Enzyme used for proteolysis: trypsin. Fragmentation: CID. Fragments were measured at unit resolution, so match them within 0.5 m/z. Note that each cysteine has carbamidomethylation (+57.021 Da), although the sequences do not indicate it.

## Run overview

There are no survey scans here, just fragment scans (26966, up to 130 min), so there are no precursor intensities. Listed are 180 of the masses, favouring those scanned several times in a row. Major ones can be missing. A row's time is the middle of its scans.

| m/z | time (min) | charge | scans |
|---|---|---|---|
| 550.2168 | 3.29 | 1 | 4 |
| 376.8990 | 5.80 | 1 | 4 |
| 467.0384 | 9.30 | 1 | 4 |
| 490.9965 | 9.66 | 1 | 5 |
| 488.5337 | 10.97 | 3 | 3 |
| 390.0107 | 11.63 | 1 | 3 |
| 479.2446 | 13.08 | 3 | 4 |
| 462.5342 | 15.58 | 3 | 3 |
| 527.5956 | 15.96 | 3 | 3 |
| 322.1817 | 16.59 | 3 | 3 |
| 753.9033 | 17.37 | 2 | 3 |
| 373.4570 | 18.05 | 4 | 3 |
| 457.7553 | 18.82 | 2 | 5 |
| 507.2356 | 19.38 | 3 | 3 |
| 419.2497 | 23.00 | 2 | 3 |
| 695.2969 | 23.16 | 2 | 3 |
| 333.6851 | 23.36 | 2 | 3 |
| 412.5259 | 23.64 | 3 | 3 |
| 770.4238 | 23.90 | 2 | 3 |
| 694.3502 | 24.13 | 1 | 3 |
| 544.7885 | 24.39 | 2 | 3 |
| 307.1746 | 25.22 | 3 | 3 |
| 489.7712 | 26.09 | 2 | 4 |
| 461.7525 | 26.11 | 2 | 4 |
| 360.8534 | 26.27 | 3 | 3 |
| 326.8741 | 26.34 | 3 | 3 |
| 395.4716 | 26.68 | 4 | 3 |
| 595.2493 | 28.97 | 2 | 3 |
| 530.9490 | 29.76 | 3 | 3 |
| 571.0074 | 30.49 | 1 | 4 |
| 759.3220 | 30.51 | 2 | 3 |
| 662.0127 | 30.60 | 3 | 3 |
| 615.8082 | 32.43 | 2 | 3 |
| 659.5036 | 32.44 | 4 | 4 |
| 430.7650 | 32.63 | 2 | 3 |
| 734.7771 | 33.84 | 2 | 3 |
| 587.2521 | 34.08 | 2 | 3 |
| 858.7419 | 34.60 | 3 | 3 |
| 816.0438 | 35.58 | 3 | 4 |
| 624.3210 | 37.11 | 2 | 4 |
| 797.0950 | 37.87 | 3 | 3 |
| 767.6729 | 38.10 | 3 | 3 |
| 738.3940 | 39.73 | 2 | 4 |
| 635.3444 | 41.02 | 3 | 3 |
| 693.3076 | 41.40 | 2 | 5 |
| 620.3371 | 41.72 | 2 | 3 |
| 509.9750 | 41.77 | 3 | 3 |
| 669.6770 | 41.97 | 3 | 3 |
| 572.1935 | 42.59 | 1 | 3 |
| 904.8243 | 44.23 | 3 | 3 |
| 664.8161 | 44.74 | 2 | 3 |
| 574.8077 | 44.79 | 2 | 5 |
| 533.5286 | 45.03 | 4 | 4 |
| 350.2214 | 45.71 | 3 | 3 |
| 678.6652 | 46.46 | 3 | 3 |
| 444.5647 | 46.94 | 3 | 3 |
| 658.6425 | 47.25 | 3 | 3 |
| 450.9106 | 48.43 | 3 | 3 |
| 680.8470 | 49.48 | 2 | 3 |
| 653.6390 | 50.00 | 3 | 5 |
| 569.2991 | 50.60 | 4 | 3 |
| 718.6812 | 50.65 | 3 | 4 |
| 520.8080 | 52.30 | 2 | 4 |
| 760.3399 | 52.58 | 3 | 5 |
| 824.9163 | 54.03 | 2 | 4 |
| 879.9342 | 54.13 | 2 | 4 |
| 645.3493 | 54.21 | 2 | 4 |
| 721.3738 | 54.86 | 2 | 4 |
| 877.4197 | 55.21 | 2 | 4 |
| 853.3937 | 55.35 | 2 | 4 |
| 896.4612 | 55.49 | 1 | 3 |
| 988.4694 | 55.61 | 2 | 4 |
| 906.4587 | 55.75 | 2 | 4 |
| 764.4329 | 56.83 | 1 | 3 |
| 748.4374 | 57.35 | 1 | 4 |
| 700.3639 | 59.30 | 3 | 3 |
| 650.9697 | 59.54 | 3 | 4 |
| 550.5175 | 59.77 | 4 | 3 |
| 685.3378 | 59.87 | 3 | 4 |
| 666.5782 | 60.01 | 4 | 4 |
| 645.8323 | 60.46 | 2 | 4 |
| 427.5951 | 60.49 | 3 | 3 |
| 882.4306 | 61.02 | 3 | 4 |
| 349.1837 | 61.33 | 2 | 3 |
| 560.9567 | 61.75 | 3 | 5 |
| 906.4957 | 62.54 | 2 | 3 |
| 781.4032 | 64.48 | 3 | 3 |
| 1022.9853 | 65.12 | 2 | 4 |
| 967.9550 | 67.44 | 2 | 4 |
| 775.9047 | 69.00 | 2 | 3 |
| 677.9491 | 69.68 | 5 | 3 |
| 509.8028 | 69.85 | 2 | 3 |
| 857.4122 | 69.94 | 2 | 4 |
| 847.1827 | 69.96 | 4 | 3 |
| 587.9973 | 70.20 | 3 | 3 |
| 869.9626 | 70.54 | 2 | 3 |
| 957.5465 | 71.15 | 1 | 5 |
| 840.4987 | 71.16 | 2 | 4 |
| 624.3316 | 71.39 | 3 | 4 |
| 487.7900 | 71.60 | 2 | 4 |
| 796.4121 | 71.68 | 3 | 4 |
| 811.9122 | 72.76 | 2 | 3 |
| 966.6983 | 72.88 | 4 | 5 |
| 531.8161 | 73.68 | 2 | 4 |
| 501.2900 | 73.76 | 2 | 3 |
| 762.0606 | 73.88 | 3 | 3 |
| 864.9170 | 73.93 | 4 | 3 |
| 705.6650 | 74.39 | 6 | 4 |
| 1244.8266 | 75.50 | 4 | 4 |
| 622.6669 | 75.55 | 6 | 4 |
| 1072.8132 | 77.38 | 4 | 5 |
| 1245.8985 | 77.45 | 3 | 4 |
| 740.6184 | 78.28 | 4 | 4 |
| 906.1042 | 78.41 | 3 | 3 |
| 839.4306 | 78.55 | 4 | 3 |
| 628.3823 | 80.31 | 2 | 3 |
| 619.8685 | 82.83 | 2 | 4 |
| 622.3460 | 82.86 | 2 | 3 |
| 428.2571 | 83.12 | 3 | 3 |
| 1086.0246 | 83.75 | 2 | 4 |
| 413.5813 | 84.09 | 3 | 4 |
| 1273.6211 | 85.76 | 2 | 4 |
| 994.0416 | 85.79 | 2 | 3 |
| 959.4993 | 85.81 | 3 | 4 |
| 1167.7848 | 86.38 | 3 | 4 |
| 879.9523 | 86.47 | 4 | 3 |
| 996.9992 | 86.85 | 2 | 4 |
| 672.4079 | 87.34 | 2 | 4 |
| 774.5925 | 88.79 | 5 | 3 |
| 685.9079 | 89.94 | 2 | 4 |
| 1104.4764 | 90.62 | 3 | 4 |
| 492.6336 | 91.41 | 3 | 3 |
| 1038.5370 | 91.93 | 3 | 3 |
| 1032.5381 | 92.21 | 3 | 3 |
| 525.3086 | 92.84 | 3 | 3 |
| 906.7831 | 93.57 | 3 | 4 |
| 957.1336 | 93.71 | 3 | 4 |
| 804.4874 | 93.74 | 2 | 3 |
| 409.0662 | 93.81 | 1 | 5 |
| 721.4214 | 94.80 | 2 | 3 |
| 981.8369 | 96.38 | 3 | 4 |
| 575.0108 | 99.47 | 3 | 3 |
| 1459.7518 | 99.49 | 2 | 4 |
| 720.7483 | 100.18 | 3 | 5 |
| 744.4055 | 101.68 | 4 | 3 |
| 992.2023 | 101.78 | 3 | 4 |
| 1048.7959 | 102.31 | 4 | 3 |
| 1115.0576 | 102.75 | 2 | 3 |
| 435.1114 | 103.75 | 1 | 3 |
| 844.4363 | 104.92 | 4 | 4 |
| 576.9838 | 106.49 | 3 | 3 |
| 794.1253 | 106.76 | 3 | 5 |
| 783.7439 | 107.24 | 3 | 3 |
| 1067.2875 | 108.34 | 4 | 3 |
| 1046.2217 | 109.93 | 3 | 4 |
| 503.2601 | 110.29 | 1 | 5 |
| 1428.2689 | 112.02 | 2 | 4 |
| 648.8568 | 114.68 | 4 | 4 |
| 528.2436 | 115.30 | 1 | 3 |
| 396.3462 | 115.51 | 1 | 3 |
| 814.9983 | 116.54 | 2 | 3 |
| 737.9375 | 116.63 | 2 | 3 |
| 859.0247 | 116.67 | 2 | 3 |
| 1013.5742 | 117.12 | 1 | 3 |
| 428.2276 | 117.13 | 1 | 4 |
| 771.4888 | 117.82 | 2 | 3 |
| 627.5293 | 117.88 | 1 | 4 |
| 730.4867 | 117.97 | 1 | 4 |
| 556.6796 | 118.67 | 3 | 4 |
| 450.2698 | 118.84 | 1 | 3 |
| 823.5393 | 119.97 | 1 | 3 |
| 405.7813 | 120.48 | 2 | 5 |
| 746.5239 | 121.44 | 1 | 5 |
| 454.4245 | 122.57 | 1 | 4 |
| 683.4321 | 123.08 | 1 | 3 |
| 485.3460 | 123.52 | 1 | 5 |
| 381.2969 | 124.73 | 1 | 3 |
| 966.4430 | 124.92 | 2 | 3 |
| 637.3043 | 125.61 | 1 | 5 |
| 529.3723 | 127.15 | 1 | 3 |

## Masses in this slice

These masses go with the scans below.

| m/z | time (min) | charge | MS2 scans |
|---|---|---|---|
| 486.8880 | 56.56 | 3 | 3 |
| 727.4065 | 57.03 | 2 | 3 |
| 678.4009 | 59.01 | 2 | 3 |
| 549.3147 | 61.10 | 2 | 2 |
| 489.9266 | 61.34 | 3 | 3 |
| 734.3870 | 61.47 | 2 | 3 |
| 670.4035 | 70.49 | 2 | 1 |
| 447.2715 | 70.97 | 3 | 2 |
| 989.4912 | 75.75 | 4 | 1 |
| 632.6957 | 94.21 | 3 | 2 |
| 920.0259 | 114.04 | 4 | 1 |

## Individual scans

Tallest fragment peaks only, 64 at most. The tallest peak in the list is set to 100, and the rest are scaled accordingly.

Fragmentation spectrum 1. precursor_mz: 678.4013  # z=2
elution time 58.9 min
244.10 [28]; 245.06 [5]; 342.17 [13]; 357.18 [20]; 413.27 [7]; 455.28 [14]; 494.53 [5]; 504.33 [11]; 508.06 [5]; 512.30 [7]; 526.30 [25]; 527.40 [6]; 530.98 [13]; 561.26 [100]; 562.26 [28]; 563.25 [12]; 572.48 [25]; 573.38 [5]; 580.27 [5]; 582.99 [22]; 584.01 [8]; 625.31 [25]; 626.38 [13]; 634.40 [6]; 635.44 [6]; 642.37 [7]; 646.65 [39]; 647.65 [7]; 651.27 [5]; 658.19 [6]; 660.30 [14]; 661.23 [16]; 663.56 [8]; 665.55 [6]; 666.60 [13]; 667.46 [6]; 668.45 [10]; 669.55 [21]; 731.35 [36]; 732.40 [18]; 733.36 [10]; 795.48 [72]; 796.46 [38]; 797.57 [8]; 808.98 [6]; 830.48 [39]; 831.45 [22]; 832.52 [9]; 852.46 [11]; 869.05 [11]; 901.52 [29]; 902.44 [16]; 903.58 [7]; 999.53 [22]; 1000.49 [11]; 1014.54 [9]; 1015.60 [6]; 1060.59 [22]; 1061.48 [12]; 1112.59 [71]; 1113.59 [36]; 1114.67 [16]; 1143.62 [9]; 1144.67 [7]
Leading candidate: VIEIAVK[Acetyl]GM[Oxidation]LPK [very high]
Annotated peaks: y2 = 244.10 | y3 = 357.18 | y4 = 504.33 | y5 = 561.26 | y6 = 731.35 | y7 = 830.48 | y8 = 901.52 | y9 = 1014.54 | y10 = 1143.62 | y10++ = 572.48 | b3 = 342.17 | b4 = 455.28 | b5 = 526.30 | b6 = 625.31 | b7 = 795.48 | b8 = 852.46 | b9 = 999.53 | b10 = 1112.59 | p-H2O++ = 669.55 | b5 13C = 527.40 | y5 13C = 562.26 | b6 13C = 626.38 | y6 13C = 732.40 | b7 13C = 796.46 | y7 13C = 831.45 | y8 13C = 902.44 | b9 13C = 1000.49 | y9 13C = 1015.60 | b10 13C = 1113.59 | y10 13C = 1144.67

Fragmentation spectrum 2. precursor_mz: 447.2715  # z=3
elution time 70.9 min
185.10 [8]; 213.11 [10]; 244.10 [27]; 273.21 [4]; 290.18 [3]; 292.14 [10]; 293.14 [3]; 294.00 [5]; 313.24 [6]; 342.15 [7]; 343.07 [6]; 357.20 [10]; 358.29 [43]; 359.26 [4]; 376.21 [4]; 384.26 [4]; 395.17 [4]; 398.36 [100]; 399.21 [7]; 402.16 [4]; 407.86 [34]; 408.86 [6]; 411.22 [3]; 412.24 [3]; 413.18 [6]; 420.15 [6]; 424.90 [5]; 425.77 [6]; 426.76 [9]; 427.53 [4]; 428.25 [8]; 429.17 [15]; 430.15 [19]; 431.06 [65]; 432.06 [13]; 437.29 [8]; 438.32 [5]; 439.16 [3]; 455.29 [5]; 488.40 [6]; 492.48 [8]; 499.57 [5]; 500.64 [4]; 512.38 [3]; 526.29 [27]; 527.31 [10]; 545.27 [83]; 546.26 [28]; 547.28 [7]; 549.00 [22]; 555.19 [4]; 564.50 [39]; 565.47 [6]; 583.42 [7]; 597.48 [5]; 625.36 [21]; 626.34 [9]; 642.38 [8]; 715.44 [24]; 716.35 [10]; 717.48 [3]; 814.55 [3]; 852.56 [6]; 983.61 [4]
Against scan 1, this peptide measures about 16.00 Da lighter. The peaks in common include scan 1's b3, b4, b5, b6, b8, y2 and y3. Moved by the same mass, divided by the ion's charge: that scan's b9 to 983.61, y5 to 545.27, y6 to 715.44, y7 to 814.55, y10++ to 564.50.
Leading candidate: VIEIAVK[Acetyl]GMLPK [very high]
Annotated peaks: y2 = 244.10 | y3 = 357.20 | y5 = 545.27 | y6 = 715.44 | y6++ = 358.29 | y7 = 814.55 | y7++ = 407.86 | y10++ = 564.50 | b2 = 213.11 | b3 = 342.15 | b4 = 455.29 | b5 = 526.29 | b6 = 625.36 | b6++ = 313.24 | b7++ = 398.36 | b8 = 852.56 | b8++ = 426.76 | b9 = 983.61 | b9++ = 492.48 | b10++ = 549.00 | b4-H2O = 437.29 | a2 = 185.10 | y5 13C = 546.26 | b6 13C = 626.34 | y6 13C = 716.35

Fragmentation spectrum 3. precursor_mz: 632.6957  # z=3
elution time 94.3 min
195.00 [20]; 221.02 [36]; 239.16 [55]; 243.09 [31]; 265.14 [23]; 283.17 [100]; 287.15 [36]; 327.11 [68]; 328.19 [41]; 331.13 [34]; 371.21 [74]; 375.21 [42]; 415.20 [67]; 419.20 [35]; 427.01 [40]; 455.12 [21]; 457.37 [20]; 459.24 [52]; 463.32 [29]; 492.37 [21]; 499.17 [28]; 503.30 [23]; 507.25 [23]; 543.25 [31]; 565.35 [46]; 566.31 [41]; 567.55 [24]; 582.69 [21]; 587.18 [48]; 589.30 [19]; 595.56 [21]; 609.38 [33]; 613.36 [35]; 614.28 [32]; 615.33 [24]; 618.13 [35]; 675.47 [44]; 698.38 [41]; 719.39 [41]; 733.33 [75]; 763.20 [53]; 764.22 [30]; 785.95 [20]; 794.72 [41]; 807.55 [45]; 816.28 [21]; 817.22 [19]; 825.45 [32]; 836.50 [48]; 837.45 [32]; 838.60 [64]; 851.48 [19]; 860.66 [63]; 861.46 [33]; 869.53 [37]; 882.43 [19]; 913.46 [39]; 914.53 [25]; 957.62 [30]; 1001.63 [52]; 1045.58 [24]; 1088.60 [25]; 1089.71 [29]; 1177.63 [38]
Leading candidate: no peptide assigned

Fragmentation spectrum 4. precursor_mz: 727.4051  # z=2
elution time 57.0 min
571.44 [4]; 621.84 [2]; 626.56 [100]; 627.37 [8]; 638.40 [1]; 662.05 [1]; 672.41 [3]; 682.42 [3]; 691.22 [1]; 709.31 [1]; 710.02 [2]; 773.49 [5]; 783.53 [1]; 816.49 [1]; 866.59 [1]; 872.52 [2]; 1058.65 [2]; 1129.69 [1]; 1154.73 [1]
Leading candidate: MAPPQISAEVLK[Acetyl]K [low] or MAPPQISAEVLKK[Acetyl] [very low]
The fragments leave the site open.
Annotated peaks (best match): y11++ = 626.56 | b6 = 638.40

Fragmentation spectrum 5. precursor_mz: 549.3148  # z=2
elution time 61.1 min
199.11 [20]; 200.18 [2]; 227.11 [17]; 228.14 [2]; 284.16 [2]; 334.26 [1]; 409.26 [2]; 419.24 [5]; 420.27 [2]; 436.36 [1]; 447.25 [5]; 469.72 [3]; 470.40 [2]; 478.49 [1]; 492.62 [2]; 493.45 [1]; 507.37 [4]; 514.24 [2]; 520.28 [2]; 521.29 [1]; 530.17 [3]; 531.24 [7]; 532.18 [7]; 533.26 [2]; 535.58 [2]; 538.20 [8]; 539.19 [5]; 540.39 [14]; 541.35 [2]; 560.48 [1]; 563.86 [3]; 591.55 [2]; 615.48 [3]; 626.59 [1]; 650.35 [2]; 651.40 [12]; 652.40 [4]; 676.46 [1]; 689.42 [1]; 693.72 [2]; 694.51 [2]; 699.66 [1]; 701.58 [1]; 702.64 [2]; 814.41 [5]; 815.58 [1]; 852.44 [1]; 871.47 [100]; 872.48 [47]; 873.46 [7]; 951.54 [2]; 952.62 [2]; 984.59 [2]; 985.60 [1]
Leading candidate: LIGYLEYVK [very high]
Annotated peaks: y3 = 409.26 | y4 = 538.20 | y5 = 651.40 | y6 = 814.41 | y7 = 871.47 | y8 = 984.59 | b2 = 227.11 | b3 = 284.16 | b4 = 447.25 | b6 = 689.42 | b7 = 852.44 | b8 = 951.54 | y4-H2O = 520.28 | a2 = 199.11 | a4 = 419.24 | p-H2O++ = 540.39 | y5 13C = 652.40 | y6 13C = 815.58 | y7 13C = 872.48 | b8 13C = 952.62 | y8 13C = 985.60

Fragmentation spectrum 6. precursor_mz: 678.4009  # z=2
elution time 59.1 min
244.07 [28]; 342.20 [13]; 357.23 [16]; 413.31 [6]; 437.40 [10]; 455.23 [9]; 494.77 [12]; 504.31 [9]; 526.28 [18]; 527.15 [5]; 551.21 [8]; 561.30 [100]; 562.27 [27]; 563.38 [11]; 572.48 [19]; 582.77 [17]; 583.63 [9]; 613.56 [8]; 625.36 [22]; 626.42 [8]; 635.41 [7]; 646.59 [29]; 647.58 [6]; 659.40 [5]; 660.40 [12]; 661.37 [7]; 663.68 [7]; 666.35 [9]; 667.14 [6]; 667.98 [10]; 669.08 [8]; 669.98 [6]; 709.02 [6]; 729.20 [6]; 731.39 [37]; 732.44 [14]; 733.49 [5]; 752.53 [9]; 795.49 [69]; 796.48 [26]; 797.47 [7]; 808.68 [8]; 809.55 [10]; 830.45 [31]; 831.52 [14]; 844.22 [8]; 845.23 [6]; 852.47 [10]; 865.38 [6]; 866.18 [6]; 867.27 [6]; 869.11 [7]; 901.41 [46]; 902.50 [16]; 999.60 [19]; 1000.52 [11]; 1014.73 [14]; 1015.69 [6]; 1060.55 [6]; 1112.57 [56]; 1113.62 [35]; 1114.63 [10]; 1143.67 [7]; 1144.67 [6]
The same precursor as scan 1 and at about the same time. The peaks in common include that scan's y3, y4, y5, y6, y7, y8, y10 and y10++.
Leading candidate: VIEIAVK[Acetyl]GM[Oxidation]LPK [very high]
Annotated peaks: y2 = 244.07 | y3 = 357.23 | y4 = 504.31 | y5 = 561.30 | y6 = 731.39 | y7 = 830.45 | y8 = 901.41 | y10 = 1143.67 | y10++ = 572.48 | b3 = 342.20 | b4 = 455.23 | b5 = 526.28 | b6 = 625.36 | b7 = 795.49 | b8 = 852.47 | b9 = 999.60 | b10 = 1112.57 | b4-H2O = 437.40 | b5 13C = 527.15 | y5 13C = 562.27 | b6 13C = 626.42 | y6 13C = 732.44 | b7 13C = 796.48 | y7 13C = 831.52 | y8 13C = 902.50 | b9 13C = 1000.52 | b10 13C = 1113.62 | y10 13C = 1144.67

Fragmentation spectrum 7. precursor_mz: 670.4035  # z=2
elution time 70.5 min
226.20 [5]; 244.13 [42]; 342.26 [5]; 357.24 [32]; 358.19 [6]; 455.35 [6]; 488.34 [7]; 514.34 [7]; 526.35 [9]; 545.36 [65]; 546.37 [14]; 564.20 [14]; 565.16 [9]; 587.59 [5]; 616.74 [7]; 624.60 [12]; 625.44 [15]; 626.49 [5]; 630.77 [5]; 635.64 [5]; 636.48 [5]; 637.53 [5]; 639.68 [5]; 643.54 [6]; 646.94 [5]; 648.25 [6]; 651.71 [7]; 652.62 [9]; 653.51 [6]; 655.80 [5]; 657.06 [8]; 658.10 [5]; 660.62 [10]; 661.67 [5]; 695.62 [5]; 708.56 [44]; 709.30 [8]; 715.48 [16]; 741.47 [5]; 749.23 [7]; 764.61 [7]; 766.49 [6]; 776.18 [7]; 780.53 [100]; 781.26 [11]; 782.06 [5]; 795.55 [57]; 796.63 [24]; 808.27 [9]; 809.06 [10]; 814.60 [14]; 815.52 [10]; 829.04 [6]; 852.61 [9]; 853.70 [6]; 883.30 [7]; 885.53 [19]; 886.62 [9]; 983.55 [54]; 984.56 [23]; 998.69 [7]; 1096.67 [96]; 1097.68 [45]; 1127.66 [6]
The same neutral mass as scan 2, at another charge and at about the same time. The peaks in common include scan 2's b6, b8, b9, y2, y3, y5, y6 and y7.
Leading candidate: VIEIAVK[Acetyl]GMLPK [very high]
Annotated peaks: y2 = 244.13 | y3 = 357.24 | y4 = 488.34 | y5 = 545.36 | y6 = 715.48 | y7 = 814.60 | y8 = 885.53 | y9 = 998.69 | y10 = 1127.66 | b3 = 342.26 | b4 = 455.35 | b5 = 526.35 | b6 = 625.44 | b7 = 795.55 | b8 = 852.61 | b9 = 983.55 | b10 = 1096.67 | y2-H2O = 226.20 | y3 13C = 358.19 | y5 13C = 546.37 | b6 13C = 626.49 | b7 13C = 796.63 | y7 13C = 815.52 | b8 13C = 853.70 | y8 13C = 886.62 | b9 13C = 984.56 | b10 13C = 1097.68

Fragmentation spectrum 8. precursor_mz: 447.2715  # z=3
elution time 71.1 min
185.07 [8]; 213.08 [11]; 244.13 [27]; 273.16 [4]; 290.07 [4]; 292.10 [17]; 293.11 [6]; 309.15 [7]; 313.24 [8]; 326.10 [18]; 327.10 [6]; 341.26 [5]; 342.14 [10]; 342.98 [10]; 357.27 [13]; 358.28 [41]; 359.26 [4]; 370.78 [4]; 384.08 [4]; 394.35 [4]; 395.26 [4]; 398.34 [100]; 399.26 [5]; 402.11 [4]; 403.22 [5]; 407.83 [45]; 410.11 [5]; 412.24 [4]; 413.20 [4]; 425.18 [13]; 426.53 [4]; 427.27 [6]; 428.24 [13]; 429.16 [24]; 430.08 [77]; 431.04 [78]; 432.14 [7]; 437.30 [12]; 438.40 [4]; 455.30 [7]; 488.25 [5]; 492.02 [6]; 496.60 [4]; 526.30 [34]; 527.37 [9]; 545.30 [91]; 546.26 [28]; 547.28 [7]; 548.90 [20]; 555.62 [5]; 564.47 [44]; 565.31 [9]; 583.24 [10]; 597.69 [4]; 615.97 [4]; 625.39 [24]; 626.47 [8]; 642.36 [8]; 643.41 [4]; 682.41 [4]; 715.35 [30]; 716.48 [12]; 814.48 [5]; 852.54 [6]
Same precursor as scan 2 and at about the same time. The peaks in common include scan 2's y2, y3, y5, y6, y6++, y7, y7++ and y10++.
Leading candidate: VIEIAVK[Acetyl]GMLPK [very high]
Annotated peaks: y2 = 244.13 | y3 = 357.27 | y4 = 488.25 | y5 = 545.30 | y5++ = 273.16 | y6 = 715.35 | y6++ = 358.28 | y7 = 814.48 | y7++ = 407.83 | y10++ = 564.47 | b2 = 213.08 | b3 = 342.14 | b4 = 455.30 | b5 = 526.30 | b6 = 625.39 | b6++ = 313.24 | b7++ = 398.34 | b8 = 852.54 | b10++ = 548.90 | b4-H2O = 437.30 | a2 = 185.07 | b4-H2O 13C = 438.40 | b5 13C = 527.37 | y5 13C = 546.26 | b6 13C = 626.47 | y6 13C = 716.48

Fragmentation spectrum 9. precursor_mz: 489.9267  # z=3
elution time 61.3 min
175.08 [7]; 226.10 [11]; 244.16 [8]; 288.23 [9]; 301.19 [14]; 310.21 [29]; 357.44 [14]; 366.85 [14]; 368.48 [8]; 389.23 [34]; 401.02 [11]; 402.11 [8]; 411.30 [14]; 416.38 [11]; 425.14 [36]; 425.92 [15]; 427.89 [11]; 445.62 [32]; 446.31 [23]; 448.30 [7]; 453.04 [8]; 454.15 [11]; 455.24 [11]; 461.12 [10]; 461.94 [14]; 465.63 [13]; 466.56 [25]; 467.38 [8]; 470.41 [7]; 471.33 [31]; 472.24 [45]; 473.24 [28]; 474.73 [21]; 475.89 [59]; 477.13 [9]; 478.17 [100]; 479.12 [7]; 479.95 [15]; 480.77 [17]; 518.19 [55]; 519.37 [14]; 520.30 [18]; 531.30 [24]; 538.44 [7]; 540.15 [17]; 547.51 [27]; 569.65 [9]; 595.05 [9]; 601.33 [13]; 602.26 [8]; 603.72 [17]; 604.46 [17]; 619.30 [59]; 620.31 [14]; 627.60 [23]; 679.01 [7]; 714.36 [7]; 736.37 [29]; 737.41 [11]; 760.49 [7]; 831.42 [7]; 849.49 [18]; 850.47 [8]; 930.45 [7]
Leading candidate: DKLYSELTETLR [very high]
Annotated peaks: y1 = 175.08 | y2 = 288.23 | y3 = 389.23 | y4 = 518.19 | y5 = 619.30 | y5++ = 310.21 | y6++ = 366.85 | y8++ = 474.73 | b2 = 244.16 | b4 = 520.30 | b6 = 736.37 | b7 = 849.49 | b7++ = 425.14 | b8++ = 475.89 | y5-H2O = 601.33 | y6-H2O = 714.36 | y8-H2O = 930.45 | b2-H2O = 226.10 | b7-H2O = 831.42 | b7-H2O++ = 416.38 | b9-H2O++ = 531.30 | y4 13C = 519.37 | y5 13C = 620.31 | b6 13C = 737.41 | b7 13C = 850.47

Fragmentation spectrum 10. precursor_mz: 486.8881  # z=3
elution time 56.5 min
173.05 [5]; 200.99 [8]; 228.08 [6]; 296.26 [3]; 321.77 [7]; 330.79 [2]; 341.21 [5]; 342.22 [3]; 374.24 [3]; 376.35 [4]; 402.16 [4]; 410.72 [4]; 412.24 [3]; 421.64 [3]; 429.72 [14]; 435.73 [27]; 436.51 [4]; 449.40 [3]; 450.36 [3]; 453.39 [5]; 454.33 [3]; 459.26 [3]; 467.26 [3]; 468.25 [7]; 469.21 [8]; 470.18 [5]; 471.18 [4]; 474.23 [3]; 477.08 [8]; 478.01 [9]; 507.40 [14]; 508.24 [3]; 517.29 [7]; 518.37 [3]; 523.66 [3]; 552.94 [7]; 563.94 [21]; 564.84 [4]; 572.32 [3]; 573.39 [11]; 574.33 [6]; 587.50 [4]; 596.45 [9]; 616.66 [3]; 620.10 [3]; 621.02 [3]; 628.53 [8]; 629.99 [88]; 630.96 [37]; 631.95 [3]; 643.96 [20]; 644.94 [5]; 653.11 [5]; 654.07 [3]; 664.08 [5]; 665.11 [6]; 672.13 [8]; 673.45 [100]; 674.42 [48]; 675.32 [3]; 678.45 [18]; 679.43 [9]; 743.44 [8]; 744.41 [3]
Leading candidate: unknown

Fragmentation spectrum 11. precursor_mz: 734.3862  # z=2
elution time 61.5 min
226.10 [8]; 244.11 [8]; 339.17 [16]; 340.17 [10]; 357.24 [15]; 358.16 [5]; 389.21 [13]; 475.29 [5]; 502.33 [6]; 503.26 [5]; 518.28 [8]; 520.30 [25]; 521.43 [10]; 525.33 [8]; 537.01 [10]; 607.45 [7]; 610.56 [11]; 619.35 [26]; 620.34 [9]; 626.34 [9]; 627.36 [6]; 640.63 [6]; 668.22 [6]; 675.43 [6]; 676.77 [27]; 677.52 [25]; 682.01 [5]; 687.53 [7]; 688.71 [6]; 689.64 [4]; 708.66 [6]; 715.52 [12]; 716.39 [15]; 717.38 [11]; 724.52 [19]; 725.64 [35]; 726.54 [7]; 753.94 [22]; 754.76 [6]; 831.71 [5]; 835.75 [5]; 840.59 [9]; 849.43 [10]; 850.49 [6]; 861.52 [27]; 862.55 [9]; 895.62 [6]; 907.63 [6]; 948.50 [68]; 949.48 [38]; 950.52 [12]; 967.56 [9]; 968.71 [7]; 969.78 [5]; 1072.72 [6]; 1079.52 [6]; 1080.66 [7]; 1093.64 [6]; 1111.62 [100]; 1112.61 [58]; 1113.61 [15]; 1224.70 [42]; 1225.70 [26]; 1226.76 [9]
Same neutral mass as scan 9, in a different charge state and at about the same time. Shared peaks include that scan's b2, b4, b7, y3, y4 and y5.
Leading candidate: DKLYSELTETLR [very high]
Annotated peaks: y3 = 389.21 | y4 = 518.28 | y5 = 619.35 | y7 = 861.52 | y8 = 948.50 | y9 = 1111.62 | y10 = 1224.70 | b2 = 244.11 | b3 = 357.24 | b4 = 520.30 | b5 = 607.45 | b7 = 849.43 | b8 = 950.52 | b9 = 1079.52 | y6-NH3 = 715.52 | y9-H2O = 1093.64 | b2-H2O = 226.10 | b3-H2O = 339.17 | b4-H2O = 502.33 | p-H2O++ = 725.64 | b3 13C = 358.16 | b4 13C = 521.43 | y5 13C = 620.34 | b7 13C = 850.49 | y7 13C = 862.55 | y8 13C = 949.48 | y9 13C = 1112.61 | y10 13C = 1225.70

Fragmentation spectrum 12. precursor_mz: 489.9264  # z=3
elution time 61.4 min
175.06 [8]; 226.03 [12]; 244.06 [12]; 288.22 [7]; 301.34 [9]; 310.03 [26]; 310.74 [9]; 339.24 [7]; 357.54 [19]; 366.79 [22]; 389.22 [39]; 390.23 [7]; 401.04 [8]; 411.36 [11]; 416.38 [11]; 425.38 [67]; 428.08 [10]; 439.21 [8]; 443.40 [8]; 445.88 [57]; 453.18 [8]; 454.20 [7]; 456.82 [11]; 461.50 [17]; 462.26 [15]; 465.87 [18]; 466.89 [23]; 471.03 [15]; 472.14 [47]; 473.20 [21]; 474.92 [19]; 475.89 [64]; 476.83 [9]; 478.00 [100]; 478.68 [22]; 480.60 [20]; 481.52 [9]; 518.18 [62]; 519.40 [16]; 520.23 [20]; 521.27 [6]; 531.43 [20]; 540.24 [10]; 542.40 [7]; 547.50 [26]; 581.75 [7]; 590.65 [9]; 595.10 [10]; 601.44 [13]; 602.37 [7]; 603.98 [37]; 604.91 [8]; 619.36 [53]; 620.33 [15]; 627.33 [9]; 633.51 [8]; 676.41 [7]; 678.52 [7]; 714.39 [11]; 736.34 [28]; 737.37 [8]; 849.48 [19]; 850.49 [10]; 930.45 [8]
Same neutral mass as scan 11, at another charge and at about the same time. Shared peaks include that scan's b2, b4, b7, y3, y4 and y5.
Leading candidate: DKLYSELTETLR [very high]
Annotated peaks: y1 = 175.06 | y2 = 288.22 | y3 = 389.22 | y4 = 518.18 | y5 = 619.36 | y6++ = 366.79 | y8++ = 474.92 | b2 = 244.06 | b4 = 520.23 | b6 = 736.34 | b7 = 849.48 | b7++ = 425.38 | b8++ = 475.89 | b9++ = 540.24 | y8-H2O++ = 465.87 | y10-H2O++ = 603.98 | b3-H2O = 339.24 | b7-H2O++ = 416.38 | b8-H2O++ = 466.89 | b9-H2O++ = 531.43 | b10-H2O++ = 581.75 | y3 13C = 390.23 | b4 13C = 521.27 | y5 13C = 620.33 | b6 13C = 737.37 | b7 13C = 850.49

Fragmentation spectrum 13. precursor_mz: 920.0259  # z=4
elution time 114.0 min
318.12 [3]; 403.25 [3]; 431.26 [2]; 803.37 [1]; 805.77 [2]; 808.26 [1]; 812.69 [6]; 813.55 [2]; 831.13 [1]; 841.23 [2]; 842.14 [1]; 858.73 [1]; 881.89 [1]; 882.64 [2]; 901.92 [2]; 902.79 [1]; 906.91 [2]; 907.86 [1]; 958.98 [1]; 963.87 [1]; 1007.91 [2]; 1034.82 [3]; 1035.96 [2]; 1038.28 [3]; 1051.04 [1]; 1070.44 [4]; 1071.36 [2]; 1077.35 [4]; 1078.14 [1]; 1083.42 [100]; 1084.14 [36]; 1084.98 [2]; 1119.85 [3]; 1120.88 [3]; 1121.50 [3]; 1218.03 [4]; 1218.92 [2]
Leading candidate: FGLIPEFIGRLPVVATLNELSEEALIQILKEPK [high]
Annotated peaks: y18++ = 1034.82 | y19++ = 1070.44 | y20++ = 1119.85 | y22++ = 1218.03 | y29+++ = 1083.42 | y30+++ = 1120.88 | b3 = 318.12 | b4 = 431.26

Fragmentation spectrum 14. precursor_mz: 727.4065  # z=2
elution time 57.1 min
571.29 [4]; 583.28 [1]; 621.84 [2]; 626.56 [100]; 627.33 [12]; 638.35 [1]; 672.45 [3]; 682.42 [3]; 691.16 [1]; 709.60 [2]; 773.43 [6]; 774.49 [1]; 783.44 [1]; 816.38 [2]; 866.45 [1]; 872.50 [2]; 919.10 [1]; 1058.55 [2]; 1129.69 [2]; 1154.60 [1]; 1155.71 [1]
Leading candidate: MAPPQISAEVLK[Acetyl]K [low] or MAPPQISAEVLKK[Acetyl] [low]
The fragments leave the site open.
Annotated peaks (best match): y11++ = 626.56

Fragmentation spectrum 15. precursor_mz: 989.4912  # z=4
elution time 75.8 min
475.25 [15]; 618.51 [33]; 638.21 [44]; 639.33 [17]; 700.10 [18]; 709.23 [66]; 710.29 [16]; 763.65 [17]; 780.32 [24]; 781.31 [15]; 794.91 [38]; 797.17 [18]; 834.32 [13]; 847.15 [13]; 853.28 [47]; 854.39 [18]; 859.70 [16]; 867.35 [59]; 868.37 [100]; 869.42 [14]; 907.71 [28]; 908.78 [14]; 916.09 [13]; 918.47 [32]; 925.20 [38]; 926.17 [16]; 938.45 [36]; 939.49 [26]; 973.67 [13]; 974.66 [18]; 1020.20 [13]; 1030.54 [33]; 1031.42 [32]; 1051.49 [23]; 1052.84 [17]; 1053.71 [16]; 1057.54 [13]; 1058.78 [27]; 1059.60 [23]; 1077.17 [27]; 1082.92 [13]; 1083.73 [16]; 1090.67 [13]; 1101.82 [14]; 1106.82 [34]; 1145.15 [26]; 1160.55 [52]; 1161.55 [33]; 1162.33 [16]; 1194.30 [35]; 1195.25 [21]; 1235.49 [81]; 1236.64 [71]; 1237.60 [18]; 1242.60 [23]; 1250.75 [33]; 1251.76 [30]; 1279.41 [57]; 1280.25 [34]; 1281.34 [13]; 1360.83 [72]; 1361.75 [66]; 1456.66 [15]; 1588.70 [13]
Leading candidate: GQLKVNSMYQTAQPHVYAVGDVIGYPSLASAAYDQGR [high]
Annotated peaks: y4 = 475.25 | y5 = 638.21 | y6 = 709.23 | y7 = 780.32 | y8 = 867.35 | y9 = 938.45 | y10 = 1051.49 | y12 = 1235.49 | y12++ = 618.51 | b17++ = 973.67 | b19++ = 1058.78 | b21+++ = 763.65 | b22++ = 1194.30 | b23++ = 1250.75 | b24++ = 1279.41 | b24+++ = 853.28 | b25++ = 1360.83 | b25+++ = 907.71 | b30++ = 1588.70 | b31+++ = 1082.92 | b32+++ = 1106.82 | b23+++ or y16++ = 834.32 | y5 13C = 639.33 | y7 13C = 781.31 | y9 13C = 939.49 | y12 13C = 1236.64

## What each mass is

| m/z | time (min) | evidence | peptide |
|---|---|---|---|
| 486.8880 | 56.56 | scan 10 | no label |
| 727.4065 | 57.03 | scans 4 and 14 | MAPPQISAEVLK[Acetyl]K (site uncertain) |
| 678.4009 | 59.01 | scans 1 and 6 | VIEIAVK[Acetyl]GM[Oxidation]LPK |
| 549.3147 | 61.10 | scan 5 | LIGYLEYVK |
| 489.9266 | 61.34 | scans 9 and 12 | DKLYSELTETLR |
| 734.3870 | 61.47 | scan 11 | DKLYSELTETLR |
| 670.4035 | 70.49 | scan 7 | VIEIAVK[Acetyl]GMLPK |
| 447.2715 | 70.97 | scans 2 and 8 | VIEIAVK[Acetyl]GMLPK |
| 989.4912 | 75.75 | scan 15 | GQLKVNSMYQTAQPHVYAVGDVIGYPSLASAAYDQGR |
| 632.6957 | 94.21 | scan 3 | no label |
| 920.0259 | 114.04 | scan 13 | FGLIPEFIGRLPVVATLNELSEEALIQILKEPK |